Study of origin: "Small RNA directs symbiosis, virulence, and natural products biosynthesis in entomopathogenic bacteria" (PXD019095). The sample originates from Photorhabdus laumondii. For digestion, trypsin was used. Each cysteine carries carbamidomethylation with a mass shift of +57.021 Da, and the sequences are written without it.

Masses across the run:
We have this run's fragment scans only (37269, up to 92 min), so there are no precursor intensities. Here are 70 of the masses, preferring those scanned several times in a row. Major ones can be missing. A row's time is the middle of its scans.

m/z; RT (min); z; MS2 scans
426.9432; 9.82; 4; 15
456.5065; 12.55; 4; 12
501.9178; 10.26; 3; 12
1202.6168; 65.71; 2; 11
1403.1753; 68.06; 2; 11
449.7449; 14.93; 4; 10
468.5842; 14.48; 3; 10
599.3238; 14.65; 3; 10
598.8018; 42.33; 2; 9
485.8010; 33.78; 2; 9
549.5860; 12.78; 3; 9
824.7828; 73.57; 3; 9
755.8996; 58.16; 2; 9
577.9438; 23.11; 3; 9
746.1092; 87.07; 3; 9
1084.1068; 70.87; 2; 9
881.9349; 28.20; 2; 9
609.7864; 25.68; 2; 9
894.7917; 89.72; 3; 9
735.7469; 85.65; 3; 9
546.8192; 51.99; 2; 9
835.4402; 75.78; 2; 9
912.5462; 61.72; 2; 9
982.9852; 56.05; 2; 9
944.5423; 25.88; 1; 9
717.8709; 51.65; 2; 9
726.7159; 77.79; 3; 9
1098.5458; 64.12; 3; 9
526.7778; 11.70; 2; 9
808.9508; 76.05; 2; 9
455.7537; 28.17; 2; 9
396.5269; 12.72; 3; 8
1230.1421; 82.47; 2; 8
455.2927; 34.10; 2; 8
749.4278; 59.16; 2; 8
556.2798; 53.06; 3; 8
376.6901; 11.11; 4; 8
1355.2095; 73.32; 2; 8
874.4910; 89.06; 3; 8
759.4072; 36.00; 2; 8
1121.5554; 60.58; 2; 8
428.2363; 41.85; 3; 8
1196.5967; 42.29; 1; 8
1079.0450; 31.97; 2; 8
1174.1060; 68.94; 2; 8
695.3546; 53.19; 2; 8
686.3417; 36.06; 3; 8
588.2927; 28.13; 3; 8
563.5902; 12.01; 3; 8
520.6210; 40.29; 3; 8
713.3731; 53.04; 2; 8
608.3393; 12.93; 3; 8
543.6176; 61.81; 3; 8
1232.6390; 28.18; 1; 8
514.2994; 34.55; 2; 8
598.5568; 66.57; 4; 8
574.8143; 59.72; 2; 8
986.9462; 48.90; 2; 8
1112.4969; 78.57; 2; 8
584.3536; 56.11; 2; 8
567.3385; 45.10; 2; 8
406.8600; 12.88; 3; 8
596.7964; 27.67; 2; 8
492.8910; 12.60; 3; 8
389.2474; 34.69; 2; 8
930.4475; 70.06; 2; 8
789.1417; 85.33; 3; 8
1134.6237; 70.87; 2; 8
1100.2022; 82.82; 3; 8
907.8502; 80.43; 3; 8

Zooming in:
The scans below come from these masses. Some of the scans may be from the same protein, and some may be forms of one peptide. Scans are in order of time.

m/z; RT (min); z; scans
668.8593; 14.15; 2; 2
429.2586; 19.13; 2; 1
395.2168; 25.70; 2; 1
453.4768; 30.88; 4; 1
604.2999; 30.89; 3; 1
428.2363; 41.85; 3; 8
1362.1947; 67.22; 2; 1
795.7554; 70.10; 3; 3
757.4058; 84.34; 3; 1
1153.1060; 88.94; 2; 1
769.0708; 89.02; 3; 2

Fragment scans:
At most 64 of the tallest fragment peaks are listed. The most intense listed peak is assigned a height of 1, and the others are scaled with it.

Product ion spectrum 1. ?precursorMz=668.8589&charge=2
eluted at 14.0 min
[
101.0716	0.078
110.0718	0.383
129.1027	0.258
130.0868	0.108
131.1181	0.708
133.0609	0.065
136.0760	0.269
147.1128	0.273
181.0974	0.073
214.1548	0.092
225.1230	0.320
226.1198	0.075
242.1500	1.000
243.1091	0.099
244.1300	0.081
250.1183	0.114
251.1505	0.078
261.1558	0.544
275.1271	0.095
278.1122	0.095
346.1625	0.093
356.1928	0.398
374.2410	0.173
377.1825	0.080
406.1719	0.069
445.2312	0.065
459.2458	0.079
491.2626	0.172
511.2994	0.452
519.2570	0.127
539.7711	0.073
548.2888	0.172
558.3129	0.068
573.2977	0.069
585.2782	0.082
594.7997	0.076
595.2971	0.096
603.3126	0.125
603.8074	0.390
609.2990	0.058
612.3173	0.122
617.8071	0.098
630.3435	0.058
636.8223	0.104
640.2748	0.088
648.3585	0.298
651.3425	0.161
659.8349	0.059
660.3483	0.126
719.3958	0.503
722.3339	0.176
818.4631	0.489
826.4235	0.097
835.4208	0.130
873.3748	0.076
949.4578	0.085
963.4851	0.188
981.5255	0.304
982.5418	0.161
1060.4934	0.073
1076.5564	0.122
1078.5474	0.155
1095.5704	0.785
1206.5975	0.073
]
Peak labels: 147.1128 = y(1); 261.1558 = y(2); 374.2410 = y(3); 511.2994 = y(4); 648.3585 = y(5); 719.3958 = y(6); 818.4631 = y(7); 981.5255 = y(8); 491.2626 = y(8)++; 1095.5704 = y(9); 548.2888 = y(9)++; 612.3173 = y(10)++; 242.1500 = b(2); 356.1928 = b(3); 519.2570 = b(4); 826.4235 = b(7); 963.4851 = b(8); 1076.5564 = b(9); 129.1027 = y(1)-H2O; 130.0868 = y(1)-NH3; 244.1300 = y(2)-NH3; 1078.5474 = y(9)-NH3; 539.7711 = y(9)-NH3++; 1206.5975 = y(10)-NH3; 603.8074 = y(10)-NH3++; 225.1230 = b(2)-NH3; 214.1548 = a(2); 660.3483 = precursor-NH3++; 243.1091 = internal QN; 250.1183 = internal NY-CO; 251.1505 = internal HI; 275.1271 = internal HH; 278.1122 = internal NY; 346.1625 = internal AHH; 377.1825 = internal NYV; 406.1719 = internal QNY; 445.2312 = internal VAHH; 459.2458 = internal AHHI; 101.0716 = Q immonium; 110.0718 = H immonium; 136.0760 = Y immonium; 982.5418 = y(8) iso1
Leading candidate: LQNYVAHHINK, 0.99

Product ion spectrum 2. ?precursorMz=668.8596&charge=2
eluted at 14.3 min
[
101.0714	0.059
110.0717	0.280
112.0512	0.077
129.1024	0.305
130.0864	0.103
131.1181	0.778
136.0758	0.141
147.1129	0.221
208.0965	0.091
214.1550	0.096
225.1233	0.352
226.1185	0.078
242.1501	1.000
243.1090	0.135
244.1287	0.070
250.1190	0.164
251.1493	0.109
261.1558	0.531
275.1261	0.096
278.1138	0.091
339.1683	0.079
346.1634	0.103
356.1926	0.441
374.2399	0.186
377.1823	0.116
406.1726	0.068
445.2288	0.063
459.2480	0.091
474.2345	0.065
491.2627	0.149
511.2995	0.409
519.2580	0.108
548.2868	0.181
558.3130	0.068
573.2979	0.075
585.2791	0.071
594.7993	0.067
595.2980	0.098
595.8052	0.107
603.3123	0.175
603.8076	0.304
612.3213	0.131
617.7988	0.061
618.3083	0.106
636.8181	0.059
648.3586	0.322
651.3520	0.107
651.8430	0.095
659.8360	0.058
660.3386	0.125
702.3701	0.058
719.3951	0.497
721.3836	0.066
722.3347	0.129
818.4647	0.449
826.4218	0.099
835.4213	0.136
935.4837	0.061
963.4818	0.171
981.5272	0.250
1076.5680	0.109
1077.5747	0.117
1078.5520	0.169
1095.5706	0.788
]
Same precursor as scan 1 and at about the same time. The peaks in common include that scan's y(5), y(6), y(7), y(8), y(8)++, y(9), y(9)++ and y(10)++.
Peak labels: 147.1129 = y(1); 261.1558 = y(2); 374.2399 = y(3); 511.2995 = y(4); 648.3586 = y(5); 719.3951 = y(6); 818.4647 = y(7); 981.5272 = y(8); 491.2627 = y(8)++; 1095.5706 = y(9); 548.2868 = y(9)++; 612.3213 = y(10)++; 242.1501 = b(2); 356.1926 = b(3); 519.2580 = b(4); 826.4218 = b(7); 963.4818 = b(8); 1076.5680 = b(9); 595.8052 = b(10)++; 129.1024 = y(1)-H2O; 130.0864 = y(1)-NH3; 244.1287 = y(2)-NH3; 702.3701 = y(6)-NH3; 1078.5520 = y(9)-NH3; 603.8076 = y(10)-NH3++; 225.1233 = b(2)-NH3; 339.1683 = b(3)-NH3; 214.1550 = a(2); 935.4837 = a(8); 243.1090 = internal QN; 250.1190 = internal NY-CO; 251.1493 = internal HI; 275.1261 = internal HH; 278.1138 = internal NY; 346.1634 = internal AHH; 377.1823 = internal NYV; 406.1726 = internal QNY; 445.2288 = internal VAHH; 459.2480 = internal AHHI; 101.0714 = Q immonium; 110.0717 = H immonium; 136.0758 = Y immonium; 1077.5747 = b(9) iso1
Leading candidate: LQNYVAHHINK, 0.99

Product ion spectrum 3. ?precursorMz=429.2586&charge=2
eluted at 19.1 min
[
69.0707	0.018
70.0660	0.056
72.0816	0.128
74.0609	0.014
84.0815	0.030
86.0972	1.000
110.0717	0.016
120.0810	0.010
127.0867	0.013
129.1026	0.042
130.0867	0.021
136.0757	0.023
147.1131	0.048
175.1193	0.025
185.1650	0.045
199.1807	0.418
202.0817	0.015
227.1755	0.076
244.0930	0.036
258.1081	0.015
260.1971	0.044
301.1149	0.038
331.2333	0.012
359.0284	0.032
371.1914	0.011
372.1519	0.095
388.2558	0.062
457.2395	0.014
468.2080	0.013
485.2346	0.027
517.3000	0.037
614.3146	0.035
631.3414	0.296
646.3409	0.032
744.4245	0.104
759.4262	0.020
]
Peak labels: 147.1131 = y(1); 260.1971 = y(2); 331.2333 = y(3); 388.2558 = y(4); 517.3000 = y(5); 631.3414 = y(6); 744.4245 = y(7); 227.1755 = b(2); 129.1026 = y(1)-H2O; 130.0867 = y(1)-NH3; 614.3146 = y(6)-NH3; 199.1807 = a(2); 244.0930 = internal NE; 258.1081 = internal EGA; 301.1149 = internal NEG; 371.1914 = internal EGAI; 372.1519 = internal NEGA; 84.0815 = K-NH3 immonium; 86.0972 = L/I immonium
Leading candidate: IINEGAIK, 0.99

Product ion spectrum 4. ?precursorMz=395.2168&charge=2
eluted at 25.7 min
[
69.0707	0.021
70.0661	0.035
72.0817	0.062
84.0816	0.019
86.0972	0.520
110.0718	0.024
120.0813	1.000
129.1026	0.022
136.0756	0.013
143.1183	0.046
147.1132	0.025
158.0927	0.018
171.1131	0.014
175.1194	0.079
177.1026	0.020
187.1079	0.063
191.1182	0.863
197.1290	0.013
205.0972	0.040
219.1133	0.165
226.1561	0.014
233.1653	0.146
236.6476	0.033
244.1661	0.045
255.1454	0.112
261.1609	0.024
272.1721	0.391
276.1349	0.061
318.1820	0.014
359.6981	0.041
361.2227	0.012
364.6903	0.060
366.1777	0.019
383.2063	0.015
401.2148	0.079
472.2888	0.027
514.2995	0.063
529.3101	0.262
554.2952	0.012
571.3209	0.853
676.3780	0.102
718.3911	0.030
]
Peak labels: 175.1194 = y(1); 272.1721 = y(2); 401.2148 = y(3); 514.2995 = y(4); 571.3209 = y(5); 718.3911 = y(6); 359.6981 = y(6)++; 219.1133 = b(2); 276.1349 = b(3); 158.0927 = y(1)-NH3; 255.1454 = y(2)-NH3; 383.2063 = y(3)-H2O; 554.2952 = y(5)-NH3; 191.1182 = a(2); 143.1183 = internal GI-CO; 171.1131 = internal GI; 177.1026 = internal FG-CO; 205.0972 = internal FG; 70.0661 = P immonium; 86.0972 = L/I immonium; 120.0813 = F immonium
Leading candidate: AFGIEPR, 0.99
Looks chimeric with: IFGPVTR, charge 2, m/z 395.23; its peaks: 261.1609 = b(2); 318.1820 = b(3); 472.2888 = y(4); 529.3101 = y(5); 676.3780 = y(6)

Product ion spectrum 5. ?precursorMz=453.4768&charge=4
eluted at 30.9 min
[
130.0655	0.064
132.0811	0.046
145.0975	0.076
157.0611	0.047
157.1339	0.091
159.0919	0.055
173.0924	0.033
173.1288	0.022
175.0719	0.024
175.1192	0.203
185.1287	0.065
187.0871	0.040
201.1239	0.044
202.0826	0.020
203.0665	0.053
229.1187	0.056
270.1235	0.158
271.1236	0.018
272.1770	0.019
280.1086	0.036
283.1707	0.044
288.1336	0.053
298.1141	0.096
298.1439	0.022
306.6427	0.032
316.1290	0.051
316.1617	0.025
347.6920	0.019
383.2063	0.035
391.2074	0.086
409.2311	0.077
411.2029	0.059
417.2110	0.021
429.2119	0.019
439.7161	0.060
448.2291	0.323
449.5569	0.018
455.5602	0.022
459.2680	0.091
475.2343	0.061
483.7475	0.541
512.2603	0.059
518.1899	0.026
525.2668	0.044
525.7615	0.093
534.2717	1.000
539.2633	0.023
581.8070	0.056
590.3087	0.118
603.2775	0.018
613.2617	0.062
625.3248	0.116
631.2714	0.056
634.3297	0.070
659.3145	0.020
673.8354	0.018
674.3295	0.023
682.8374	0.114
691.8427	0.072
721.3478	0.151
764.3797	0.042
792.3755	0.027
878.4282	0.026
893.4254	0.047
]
Peak labels: 175.1192 = y(1); 409.2311 = y(3); 283.1707 = y(4)++; 347.6920 = y(5)++; 391.2074 = y(6)++; 448.2291 = y(7)++; 483.7475 = y(8)++; 534.2717 = y(9)++; 634.3297 = y(11)++; 691.8427 = y(12)++; 316.1290 = b(2); 429.2119 = b(3); 631.2714 = b(5); 764.3797 = y(6)-NH3; 878.4282 = y(7)-NH3; 439.7161 = y(7)-NH3++; 475.2343 = y(8)-NH3++; 525.2668 = y(9)-H2O++; 525.7615 = y(9)-NH3++; 581.8070 = y(10)-H2O++; 625.3248 = y(11)-H2O++; 682.8374 = y(12)-H2O++; 411.2029 = b(3)-H2O; 613.2617 = b(5)-H2O; 288.1336 = a(2); 603.2775 = a(5); 145.0975 = internal TA-CO; 173.0924 = internal TA; 173.1288 = internal SL-CO; 175.0719 = internal DS-CO; 201.1239 = internal SL; 202.0826 = internal NS; 203.0665 = internal DS; 229.1187 = internal ID; 383.2063 = internal ERP; 159.0919 = W immonium
Leading candidate: EWIDSLTANSERPHR, 0.99

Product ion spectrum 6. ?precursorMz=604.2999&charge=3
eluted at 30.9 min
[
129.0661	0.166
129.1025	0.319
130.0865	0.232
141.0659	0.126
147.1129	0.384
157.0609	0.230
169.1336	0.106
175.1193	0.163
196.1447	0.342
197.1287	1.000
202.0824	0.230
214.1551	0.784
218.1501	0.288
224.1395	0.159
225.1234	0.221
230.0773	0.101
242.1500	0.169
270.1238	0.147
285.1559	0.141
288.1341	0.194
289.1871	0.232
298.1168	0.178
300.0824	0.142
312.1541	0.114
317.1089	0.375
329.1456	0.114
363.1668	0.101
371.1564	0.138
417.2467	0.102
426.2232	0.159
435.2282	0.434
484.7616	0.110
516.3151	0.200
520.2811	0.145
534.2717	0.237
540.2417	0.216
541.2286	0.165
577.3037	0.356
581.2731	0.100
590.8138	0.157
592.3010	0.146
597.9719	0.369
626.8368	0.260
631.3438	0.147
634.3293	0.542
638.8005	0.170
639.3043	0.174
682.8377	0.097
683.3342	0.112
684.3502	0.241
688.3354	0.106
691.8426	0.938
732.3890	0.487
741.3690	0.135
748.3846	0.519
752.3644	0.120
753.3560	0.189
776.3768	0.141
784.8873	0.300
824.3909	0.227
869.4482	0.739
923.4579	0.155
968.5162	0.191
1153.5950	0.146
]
Same neutral mass as scan 5, in a different charge state and at about the same time. Shared peaks include that scan's y(1), y(9)++, y(11)++ and y(12)++.
Peak labels: 175.1193 = y(1); 534.2717 = y(9)++; 590.8138 = y(10)++; 634.3293 = y(11)++; 691.8426 = y(12)++; 748.3846 = y(13)++; 682.8377 = y(12)-H2O++; 683.3342 = y(12)-NH3++; 298.1168 = b(2)-H2O; 288.1341 = a(2)
Leading candidate: EWIDSLTANSERPHR, 0.90

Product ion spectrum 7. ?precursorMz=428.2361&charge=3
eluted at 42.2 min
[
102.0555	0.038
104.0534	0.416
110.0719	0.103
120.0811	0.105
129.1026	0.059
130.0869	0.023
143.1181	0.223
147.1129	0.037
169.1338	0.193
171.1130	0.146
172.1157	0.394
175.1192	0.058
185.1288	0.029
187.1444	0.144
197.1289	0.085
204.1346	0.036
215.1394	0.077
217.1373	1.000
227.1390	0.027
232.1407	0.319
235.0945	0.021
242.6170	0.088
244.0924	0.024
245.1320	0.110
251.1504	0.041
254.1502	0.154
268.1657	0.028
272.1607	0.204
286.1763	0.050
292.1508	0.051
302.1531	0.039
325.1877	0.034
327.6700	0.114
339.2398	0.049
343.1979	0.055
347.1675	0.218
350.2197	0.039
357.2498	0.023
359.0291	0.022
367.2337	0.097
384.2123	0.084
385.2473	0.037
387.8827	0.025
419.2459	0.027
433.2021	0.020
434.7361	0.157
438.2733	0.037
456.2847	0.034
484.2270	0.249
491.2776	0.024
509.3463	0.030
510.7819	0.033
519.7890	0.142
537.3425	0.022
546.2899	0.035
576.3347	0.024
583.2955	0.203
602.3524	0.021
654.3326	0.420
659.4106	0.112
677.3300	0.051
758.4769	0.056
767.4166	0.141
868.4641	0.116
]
Peak labels: no ion series assigned
Leading candidate: unidentified

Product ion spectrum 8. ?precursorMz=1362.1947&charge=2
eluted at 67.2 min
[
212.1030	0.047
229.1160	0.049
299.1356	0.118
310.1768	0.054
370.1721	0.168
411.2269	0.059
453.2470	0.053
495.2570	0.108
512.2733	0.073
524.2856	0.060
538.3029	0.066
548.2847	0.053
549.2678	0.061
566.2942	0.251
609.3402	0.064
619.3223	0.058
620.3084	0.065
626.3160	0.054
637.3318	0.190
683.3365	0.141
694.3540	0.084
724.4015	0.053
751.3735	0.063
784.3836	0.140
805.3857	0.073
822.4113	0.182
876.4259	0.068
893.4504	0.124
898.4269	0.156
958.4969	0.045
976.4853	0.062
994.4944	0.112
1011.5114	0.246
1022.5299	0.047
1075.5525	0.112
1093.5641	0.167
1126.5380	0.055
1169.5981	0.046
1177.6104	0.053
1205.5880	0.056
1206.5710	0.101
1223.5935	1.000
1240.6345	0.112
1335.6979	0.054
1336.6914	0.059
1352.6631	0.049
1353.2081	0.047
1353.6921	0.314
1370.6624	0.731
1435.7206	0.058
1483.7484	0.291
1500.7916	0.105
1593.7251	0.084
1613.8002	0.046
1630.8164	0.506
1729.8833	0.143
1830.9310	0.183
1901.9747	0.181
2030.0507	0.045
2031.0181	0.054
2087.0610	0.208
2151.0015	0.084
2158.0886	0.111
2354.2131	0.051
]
Peak labels: 310.1768 = y(2); 411.2269 = y(3); 512.2733 = y(4); 626.3160 = y(5); 683.3365 = y(6); 784.3836 = y(7); 898.4269 = y(8); 1011.5114 = y(9); 1126.5380 = y(10); 1223.5935 = y(11); 1370.6624 = y(12); 1483.7484 = y(13); 1630.8164 = y(14); 1729.8833 = y(15); 1830.9310 = y(16); 1901.9747 = y(17); 2087.0610 = y(19); 2158.0886 = y(20); 2354.2131 = y(22); 1177.6104 = y(22)++; 370.1721 = b(4); 566.2942 = b(6); 637.3318 = b(7); 694.3540 = b(8); 822.4113 = b(9); 893.4504 = b(10); 994.4944 = b(11); 1093.5641 = b(12); 1240.6345 = b(13); 1500.7916 = b(15); 1205.5880 = y(11)-H2O; 1206.5710 = y(11)-NH3; 1352.6631 = y(12)-H2O; 1613.8002 = y(14)-NH3; 548.2847 = b(6)-H2O; 549.2678 = b(6)-NH3; 619.3223 = b(7)-H2O; 620.3084 = b(7)-NH3; 805.3857 = b(9)-NH3; 876.4259 = b(10)-NH3; 976.4853 = b(11)-H2O; 1075.5525 = b(12)-H2O; 1335.6979 = b(14)-H2O; 1336.6914 = b(14)-NH3; 538.3029 = a(6); 609.3402 = a(7); 212.1030 = internal PN; 229.1160 = internal DL; 299.1356 = internal PNS; 453.2470 = internal PVAGQ; 495.2570 = internal PNSPV; 524.2856 = internal PVAGQA
Leading candidate: APNSPVAGQATVFIFPDLNTGNTTYK, 0.99

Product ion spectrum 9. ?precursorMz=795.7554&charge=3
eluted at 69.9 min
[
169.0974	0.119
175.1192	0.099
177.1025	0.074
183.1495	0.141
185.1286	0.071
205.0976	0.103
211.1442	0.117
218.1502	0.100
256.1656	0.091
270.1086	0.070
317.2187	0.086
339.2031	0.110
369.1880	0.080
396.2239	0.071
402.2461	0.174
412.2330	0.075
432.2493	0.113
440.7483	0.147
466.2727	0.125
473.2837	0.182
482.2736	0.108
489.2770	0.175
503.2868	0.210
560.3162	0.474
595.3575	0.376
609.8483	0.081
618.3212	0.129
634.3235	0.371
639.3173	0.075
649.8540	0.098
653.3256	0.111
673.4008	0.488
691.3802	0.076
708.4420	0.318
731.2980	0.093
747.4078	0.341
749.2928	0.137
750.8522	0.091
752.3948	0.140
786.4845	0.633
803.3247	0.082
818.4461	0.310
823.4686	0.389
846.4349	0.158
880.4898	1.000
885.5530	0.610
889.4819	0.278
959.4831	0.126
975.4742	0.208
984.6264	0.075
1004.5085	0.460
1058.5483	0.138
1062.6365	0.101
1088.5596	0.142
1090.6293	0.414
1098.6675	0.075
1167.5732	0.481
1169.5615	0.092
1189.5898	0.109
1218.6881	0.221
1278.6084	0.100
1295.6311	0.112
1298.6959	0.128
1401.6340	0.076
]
Peak labels: 218.1502 = y(2); 317.2187 = y(3); 432.2493 = y(4); 503.2868 = y(5); 634.3235 = y(6); 747.4078 = y(7); 818.4461 = y(8); 889.4819 = y(9); 1004.5085 = y(10); 1167.5732 = y(11); 1295.6311 = y(12); 369.1880 = b(3); 482.2736 = b(4); 595.3575 = b(5); 708.4420 = b(6); 823.4686 = b(7); 880.4898 = b(8); 440.7483 = b(8)++; 489.2770 = b(9)++; 1090.6293 = b(10); 1218.6881 = b(11); 609.8483 = b(11)++; 691.3802 = b(12)++; 1278.6084 = y(12)-NH3; 639.3173 = y(12)-H2O++; 1062.6365 = a(10); 183.1495 = internal PL-CO; 185.1286 = internal AI; 211.1442 = internal PL; 256.1656 = internal AAI; 270.1086 = internal DGP; 339.2031 = internal PLQ; 396.2239 = internal GPLQ
Leading candidate: RPDLIIDGPLQYDAAIMADVAK, 0.99
Looks chimeric with: GFAGEDATPALEGANVVLISAGVAR, charge 3, m/z 795.75; its peaks: 175.1192 = y(1); 205.0976 = b(2); 402.2461 = y(4); 473.2837 = y(5); 560.3162 = y(6); 673.4008 = y(7); 786.4845 = y(8); 885.5530 = y(9); 984.6264 = y(10); 1098.6675 = y(11); 1401.6340 = b(15)

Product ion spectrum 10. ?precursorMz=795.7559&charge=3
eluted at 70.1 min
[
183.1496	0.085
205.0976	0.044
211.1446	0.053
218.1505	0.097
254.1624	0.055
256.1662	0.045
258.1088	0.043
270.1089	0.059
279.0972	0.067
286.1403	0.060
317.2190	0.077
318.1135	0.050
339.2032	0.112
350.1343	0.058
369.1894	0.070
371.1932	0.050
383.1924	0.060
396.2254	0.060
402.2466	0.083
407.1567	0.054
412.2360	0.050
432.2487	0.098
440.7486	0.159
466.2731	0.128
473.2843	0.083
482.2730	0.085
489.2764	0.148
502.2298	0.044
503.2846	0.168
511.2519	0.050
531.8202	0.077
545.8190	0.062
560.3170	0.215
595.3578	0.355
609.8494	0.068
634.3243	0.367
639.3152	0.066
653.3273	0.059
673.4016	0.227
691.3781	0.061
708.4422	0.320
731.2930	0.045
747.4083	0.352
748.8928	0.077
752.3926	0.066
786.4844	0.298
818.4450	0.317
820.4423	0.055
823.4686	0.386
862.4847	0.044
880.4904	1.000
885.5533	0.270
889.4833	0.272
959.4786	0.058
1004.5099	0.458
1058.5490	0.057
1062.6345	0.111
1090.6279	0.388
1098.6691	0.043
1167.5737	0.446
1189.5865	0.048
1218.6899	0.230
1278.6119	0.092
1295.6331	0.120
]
Same precursor as scan 9 and at about the same time. The peaks in common include scan 9's y(5), y(6), y(7), y(8), y(9), y(10), y(11) and y(12).
Peak labels: 218.1505 = y(2); 317.2190 = y(3); 432.2487 = y(4); 503.2846 = y(5); 634.3243 = y(6); 747.4083 = y(7); 818.4450 = y(8); 889.4833 = y(9); 1004.5099 = y(10); 1167.5737 = y(11); 1295.6331 = y(12); 254.1624 = b(2); 369.1894 = b(3); 482.2730 = b(4); 595.3578 = b(5); 708.4422 = b(6); 823.4686 = b(7); 412.2360 = b(7)++; 880.4904 = b(8); 440.7486 = b(8)++; 489.2764 = b(9)++; 1090.6279 = b(10); 545.8190 = b(10)++; 1218.6899 = b(11); 609.8494 = b(11)++; 691.3781 = b(12)++; 748.8928 = b(13)++; 1278.6119 = y(12)-NH3; 639.3152 = y(12)-H2O++; 862.4847 = b(8)-H2O; 1062.6345 = a(10); 183.1496 = internal PL-CO; 211.1446 = internal PL; 256.1662 = internal AAI; 258.1088 = internal DAA; 270.1089 = internal DGP; 279.0972 = internal YD; 286.1403 = internal IDG; 318.1135 = internal MAD; 339.2032 = internal PLQ; 350.1343 = internal YDA; 371.1932 = internal DAAI; 383.1924 = internal IDGP; 396.2254 = internal GPLQ; 407.1567 = internal QYD
Leading candidate: RPDLIIDGPLQYDAAIMADVAK, 0.99
Looks chimeric with: GFAGEDATPALEGANVVLISAGVAR, charge 3, m/z 795.75; its peaks: 205.0976 = b(2); 402.2466 = y(4); 473.2843 = y(5); 560.3170 = y(6); 673.4016 = y(7); 786.4844 = y(8); 885.5533 = y(9); 1098.6691 = y(11)

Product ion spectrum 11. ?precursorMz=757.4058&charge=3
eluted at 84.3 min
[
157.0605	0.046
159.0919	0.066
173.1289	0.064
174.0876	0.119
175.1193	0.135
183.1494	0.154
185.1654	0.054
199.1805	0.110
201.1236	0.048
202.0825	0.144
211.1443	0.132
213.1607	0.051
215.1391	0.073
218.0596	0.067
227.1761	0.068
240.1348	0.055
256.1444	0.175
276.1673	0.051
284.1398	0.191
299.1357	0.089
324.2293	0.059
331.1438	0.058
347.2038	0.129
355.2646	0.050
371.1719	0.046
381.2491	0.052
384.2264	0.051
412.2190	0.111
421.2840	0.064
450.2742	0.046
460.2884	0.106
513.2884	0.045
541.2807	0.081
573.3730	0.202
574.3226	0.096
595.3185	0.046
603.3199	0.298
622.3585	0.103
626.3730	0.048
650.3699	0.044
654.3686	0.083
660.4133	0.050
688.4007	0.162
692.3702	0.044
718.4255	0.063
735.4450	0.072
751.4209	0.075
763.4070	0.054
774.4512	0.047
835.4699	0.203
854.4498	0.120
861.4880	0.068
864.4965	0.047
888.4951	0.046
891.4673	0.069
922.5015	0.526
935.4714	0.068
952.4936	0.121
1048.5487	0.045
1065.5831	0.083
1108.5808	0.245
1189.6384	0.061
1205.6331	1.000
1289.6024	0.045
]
Peak labels: 175.1193 = y(1); 276.1673 = y(2); 347.2038 = y(3); 460.2884 = y(4); 573.3730 = y(5); 688.4007 = y(6); 835.4699 = y(7); 922.5015 = y(8); 1108.5808 = y(9); 1205.6331 = y(10); 603.3199 = y(10)++; 202.0825 = b(2); 299.1357 = b(3); 412.2190 = b(4); 622.3585 = b(6); 735.4450 = b(7); 952.4936 = b(9); 1065.5831 = b(10); 774.4512 = b(8)-H2O; 935.4714 = b(9)-NH3; 1048.5487 = b(10)-NH3; 174.0876 = a(2); 384.2264 = a(4); 183.1494 = internal PL-CO; 199.1805 = internal IL-CO; 211.1443 = internal PL; 218.0596 = internal GC; 227.1761 = internal IL; 256.1444 = internal PW-CO; 284.1398 = internal PW; 324.2293 = internal LPI; 331.1438 = internal LGC; 371.1719 = internal CIP; 381.2491 = internal PILG; 421.2840 = internal PLPI; 541.2807 = internal PILGC; 654.3686 = internal PILGCI; 159.0919 = W immonium
Leading candidate: NSPLPILGCIPWSFDLIATR, 0.99

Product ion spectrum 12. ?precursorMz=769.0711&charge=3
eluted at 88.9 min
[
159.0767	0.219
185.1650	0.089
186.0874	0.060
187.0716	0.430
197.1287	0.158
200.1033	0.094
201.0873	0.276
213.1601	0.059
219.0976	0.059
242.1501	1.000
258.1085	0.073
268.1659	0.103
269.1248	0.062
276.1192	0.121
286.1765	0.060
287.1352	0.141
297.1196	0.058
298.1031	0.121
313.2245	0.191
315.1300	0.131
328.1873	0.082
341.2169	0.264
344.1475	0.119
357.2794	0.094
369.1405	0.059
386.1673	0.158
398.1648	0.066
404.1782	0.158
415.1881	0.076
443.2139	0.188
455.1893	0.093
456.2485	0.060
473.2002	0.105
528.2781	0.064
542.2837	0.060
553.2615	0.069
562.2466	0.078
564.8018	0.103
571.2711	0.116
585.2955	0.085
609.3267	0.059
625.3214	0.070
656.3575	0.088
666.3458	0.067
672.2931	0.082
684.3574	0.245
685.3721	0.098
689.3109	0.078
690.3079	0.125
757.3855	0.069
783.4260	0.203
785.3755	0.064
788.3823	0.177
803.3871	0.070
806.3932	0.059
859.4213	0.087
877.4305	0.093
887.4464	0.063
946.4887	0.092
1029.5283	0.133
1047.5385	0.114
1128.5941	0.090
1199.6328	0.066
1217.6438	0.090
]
Peak labels: 219.0976 = y(2); 276.1192 = y(3); 404.1782 = y(4); 562.2466 = y(6); 690.3079 = y(7); 803.3871 = y(8); 242.1501 = b(3); 341.2169 = b(4); 456.2485 = b(5); 571.2711 = b(6); 684.3574 = b(7); 783.4260 = b(8); 946.4887 = b(9); 1047.5385 = b(10); 1217.6438 = b(12); 201.0873 = y(2)-H2O; 258.1085 = y(3)-H2O; 386.1673 = y(4)-H2O; 672.2931 = y(7)-H2O; 785.3755 = y(8)-H2O; 553.2615 = b(6)-H2O; 666.3458 = b(7)-H2O; 1029.5283 = b(10)-H2O; 1128.5941 = b(11)-H2O; 1199.6328 = b(12)-H2O; 313.2245 = a(4); 656.3575 = a(7); 159.0767 = internal SA; 185.1650 = internal LV-CO; 186.0874 = internal QG; 187.0716 = internal GE; 200.1033 = internal AQ; 213.1601 = internal LV; 268.1659 = internal ALT-H2O; 269.1248 = internal QSA-H2O; 286.1765 = internal ALT; 287.1352 = internal QSA; 297.1196 = internal QGE-H2O; 315.1300 = internal QGE; 328.1873 = internal LVD; 344.1475 = internal DDI; 415.1881 = internal QSAQ; 443.2139 = internal LVDD; 685.3721 = b(7) iso1
Leading candidate: GALVDDIVYTVALTAIQSAQGEA, 0.99

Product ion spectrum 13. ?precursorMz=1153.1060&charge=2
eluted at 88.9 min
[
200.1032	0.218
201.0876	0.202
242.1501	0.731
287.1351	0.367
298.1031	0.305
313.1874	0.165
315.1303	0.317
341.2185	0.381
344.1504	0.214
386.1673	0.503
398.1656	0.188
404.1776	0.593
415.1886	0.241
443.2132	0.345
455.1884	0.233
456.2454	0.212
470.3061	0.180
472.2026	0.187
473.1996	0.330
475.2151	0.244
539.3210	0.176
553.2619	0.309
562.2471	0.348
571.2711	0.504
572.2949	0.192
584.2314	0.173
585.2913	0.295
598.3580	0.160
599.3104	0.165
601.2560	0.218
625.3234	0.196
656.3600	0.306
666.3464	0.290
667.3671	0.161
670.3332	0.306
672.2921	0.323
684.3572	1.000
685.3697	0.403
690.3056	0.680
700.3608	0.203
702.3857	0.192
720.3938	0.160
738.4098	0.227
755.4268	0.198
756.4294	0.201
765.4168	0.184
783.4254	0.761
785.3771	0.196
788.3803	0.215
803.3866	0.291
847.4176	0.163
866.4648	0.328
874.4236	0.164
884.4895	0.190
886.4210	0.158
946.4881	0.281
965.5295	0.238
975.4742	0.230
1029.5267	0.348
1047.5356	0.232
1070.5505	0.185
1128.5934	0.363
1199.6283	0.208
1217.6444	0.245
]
The same neutral mass as scan 12, in a different charge state and at about the same time. Shared peaks include scan 12's b(8), b(9), b(10), b(12), y(4), y(6), y(7) and y(8).
Peak labels: 404.1776 = y(4); 475.2151 = y(5); 562.2471 = y(6); 690.3056 = y(7); 803.3866 = y(8); 874.4236 = y(9); 975.4742 = y(10); 242.1501 = b(3); 341.2185 = b(4); 456.2454 = b(5); 571.2711 = b(6); 684.3572 = b(7); 783.4254 = b(8); 946.4881 = b(9); 1047.5356 = b(10); 1217.6444 = b(12); 201.0876 = y(2)-H2O; 386.1673 = y(4)-H2O; 672.2921 = y(7)-H2O; 785.3771 = y(8)-H2O; 1070.5505 = y(11)-H2O; 553.2619 = b(6)-H2O; 666.3464 = b(7)-H2O; 765.4168 = b(8)-H2O; 1029.5267 = b(10)-H2O; 1128.5934 = b(11)-H2O; 1199.6283 = b(12)-H2O; 656.3600 = a(7); 755.4268 = a(8); 200.1032 = internal AQ; 287.1351 = internal QSA; 313.1874 = internal AIQ; 315.1303 = internal QGE; 344.1504 = internal DDI; 415.1886 = internal QSAQ; 443.2132 = internal LVDD; 685.3697 = b(7) iso1
Leading candidate: GALVDDIVYTVALTAIQSAQGEA, 0.99

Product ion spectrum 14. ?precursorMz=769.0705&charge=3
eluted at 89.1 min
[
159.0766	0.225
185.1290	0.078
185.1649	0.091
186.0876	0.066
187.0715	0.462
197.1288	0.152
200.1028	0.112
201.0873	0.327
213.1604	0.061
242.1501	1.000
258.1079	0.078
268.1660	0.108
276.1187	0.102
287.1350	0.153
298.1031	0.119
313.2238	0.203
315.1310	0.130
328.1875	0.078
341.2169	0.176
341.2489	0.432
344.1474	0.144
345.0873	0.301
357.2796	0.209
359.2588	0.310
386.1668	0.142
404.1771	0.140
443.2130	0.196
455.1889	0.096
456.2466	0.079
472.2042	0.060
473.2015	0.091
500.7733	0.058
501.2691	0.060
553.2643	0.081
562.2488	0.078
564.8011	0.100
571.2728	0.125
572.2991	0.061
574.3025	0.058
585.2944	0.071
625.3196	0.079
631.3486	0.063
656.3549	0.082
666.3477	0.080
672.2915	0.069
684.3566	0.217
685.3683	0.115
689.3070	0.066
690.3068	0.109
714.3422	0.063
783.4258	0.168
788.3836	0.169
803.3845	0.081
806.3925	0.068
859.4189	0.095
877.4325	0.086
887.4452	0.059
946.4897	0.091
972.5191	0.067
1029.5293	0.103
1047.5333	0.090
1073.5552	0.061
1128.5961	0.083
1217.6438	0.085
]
Same precursor as scan 12 and at about the same time. Recurring here: that scan's b(9), b(10), b(12), y(3), y(4), y(6), y(7) and y(8).
Peak labels: 276.1187 = y(3); 404.1771 = y(4); 562.2488 = y(6); 690.3068 = y(7); 803.3845 = y(8); 242.1501 = b(3); 341.2169 = b(4); 456.2466 = b(5); 571.2728 = b(6); 684.3566 = b(7); 783.4258 = b(8); 946.4897 = b(9); 1047.5333 = b(10); 1217.6438 = b(12); 201.0873 = y(2)-H2O; 258.1079 = y(3)-H2O; 386.1668 = y(4)-H2O; 672.2915 = y(7)-H2O; 553.2643 = b(6)-H2O; 666.3477 = b(7)-H2O; 1029.5293 = b(10)-H2O; 1128.5961 = b(11)-H2O; 313.2238 = a(4); 656.3549 = a(7); 287.1350 = internal QSA; 315.1310 = internal QGE; 328.1875 = internal LVD; 344.1474 = internal DDI; 443.2130 = internal LVDD; 685.3683 = b(7) iso1
Leading candidate: GALVDDIVYTVALTAIQSAQGEA, 0.99

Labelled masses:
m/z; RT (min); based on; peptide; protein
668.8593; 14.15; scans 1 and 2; LQNYVAHHINK; Phosphate acetyltransferase (A0A6L9JSC2)
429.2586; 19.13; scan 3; IINEGAIK; Phosphate acetyltransferase (A0A6L9JSC2)
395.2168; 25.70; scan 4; AFGIEPR; Phosphate acetyltransferase (A0A6L9JSC2)
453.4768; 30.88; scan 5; EWIDSLTANSERPHR; Phosphate acetyltransferase (A0A6L9JSC2)
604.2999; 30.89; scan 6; EWIDSLTANSERPHR; Phosphate acetyltransferase (A0A6L9JSC2)
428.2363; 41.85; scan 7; unassigned; -
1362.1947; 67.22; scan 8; APNSPVAGQATVFIFPDLNTGNTTYK; Phosphate acetyltransferase (A0A6L9JSC2)
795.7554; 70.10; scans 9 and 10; RPDLIIDGPLQYDAAIMADVAK; Phosphate acetyltransferase (A0A6L9JSC2)
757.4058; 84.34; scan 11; NSPLPILGCIPWSFDLIATR; Phosphate acetyltransferase (A0A6L9JSC2)
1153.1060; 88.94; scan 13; GALVDDIVYTVALTAIQSAQGEA; Phosphate acetyltransferase (A0A6L9JSC2)
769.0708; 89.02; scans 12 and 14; GALVDDIVYTVALTAIQSAQGEA; Phosphate acetyltransferase (A0A6L9JSC2)

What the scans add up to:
- Scans 1, 2, 3, 4, 5, 6, 8, 9, 10, 11, 12, 13 and 14: 8 peptides of Phosphate acetyltransferase (GPY51_20055, A0A6L9JSC2). These scans cover residues 210-229, 241-248, 359-384, 577-583, 614-635, 638-663 and 691-713 of its 713 residues.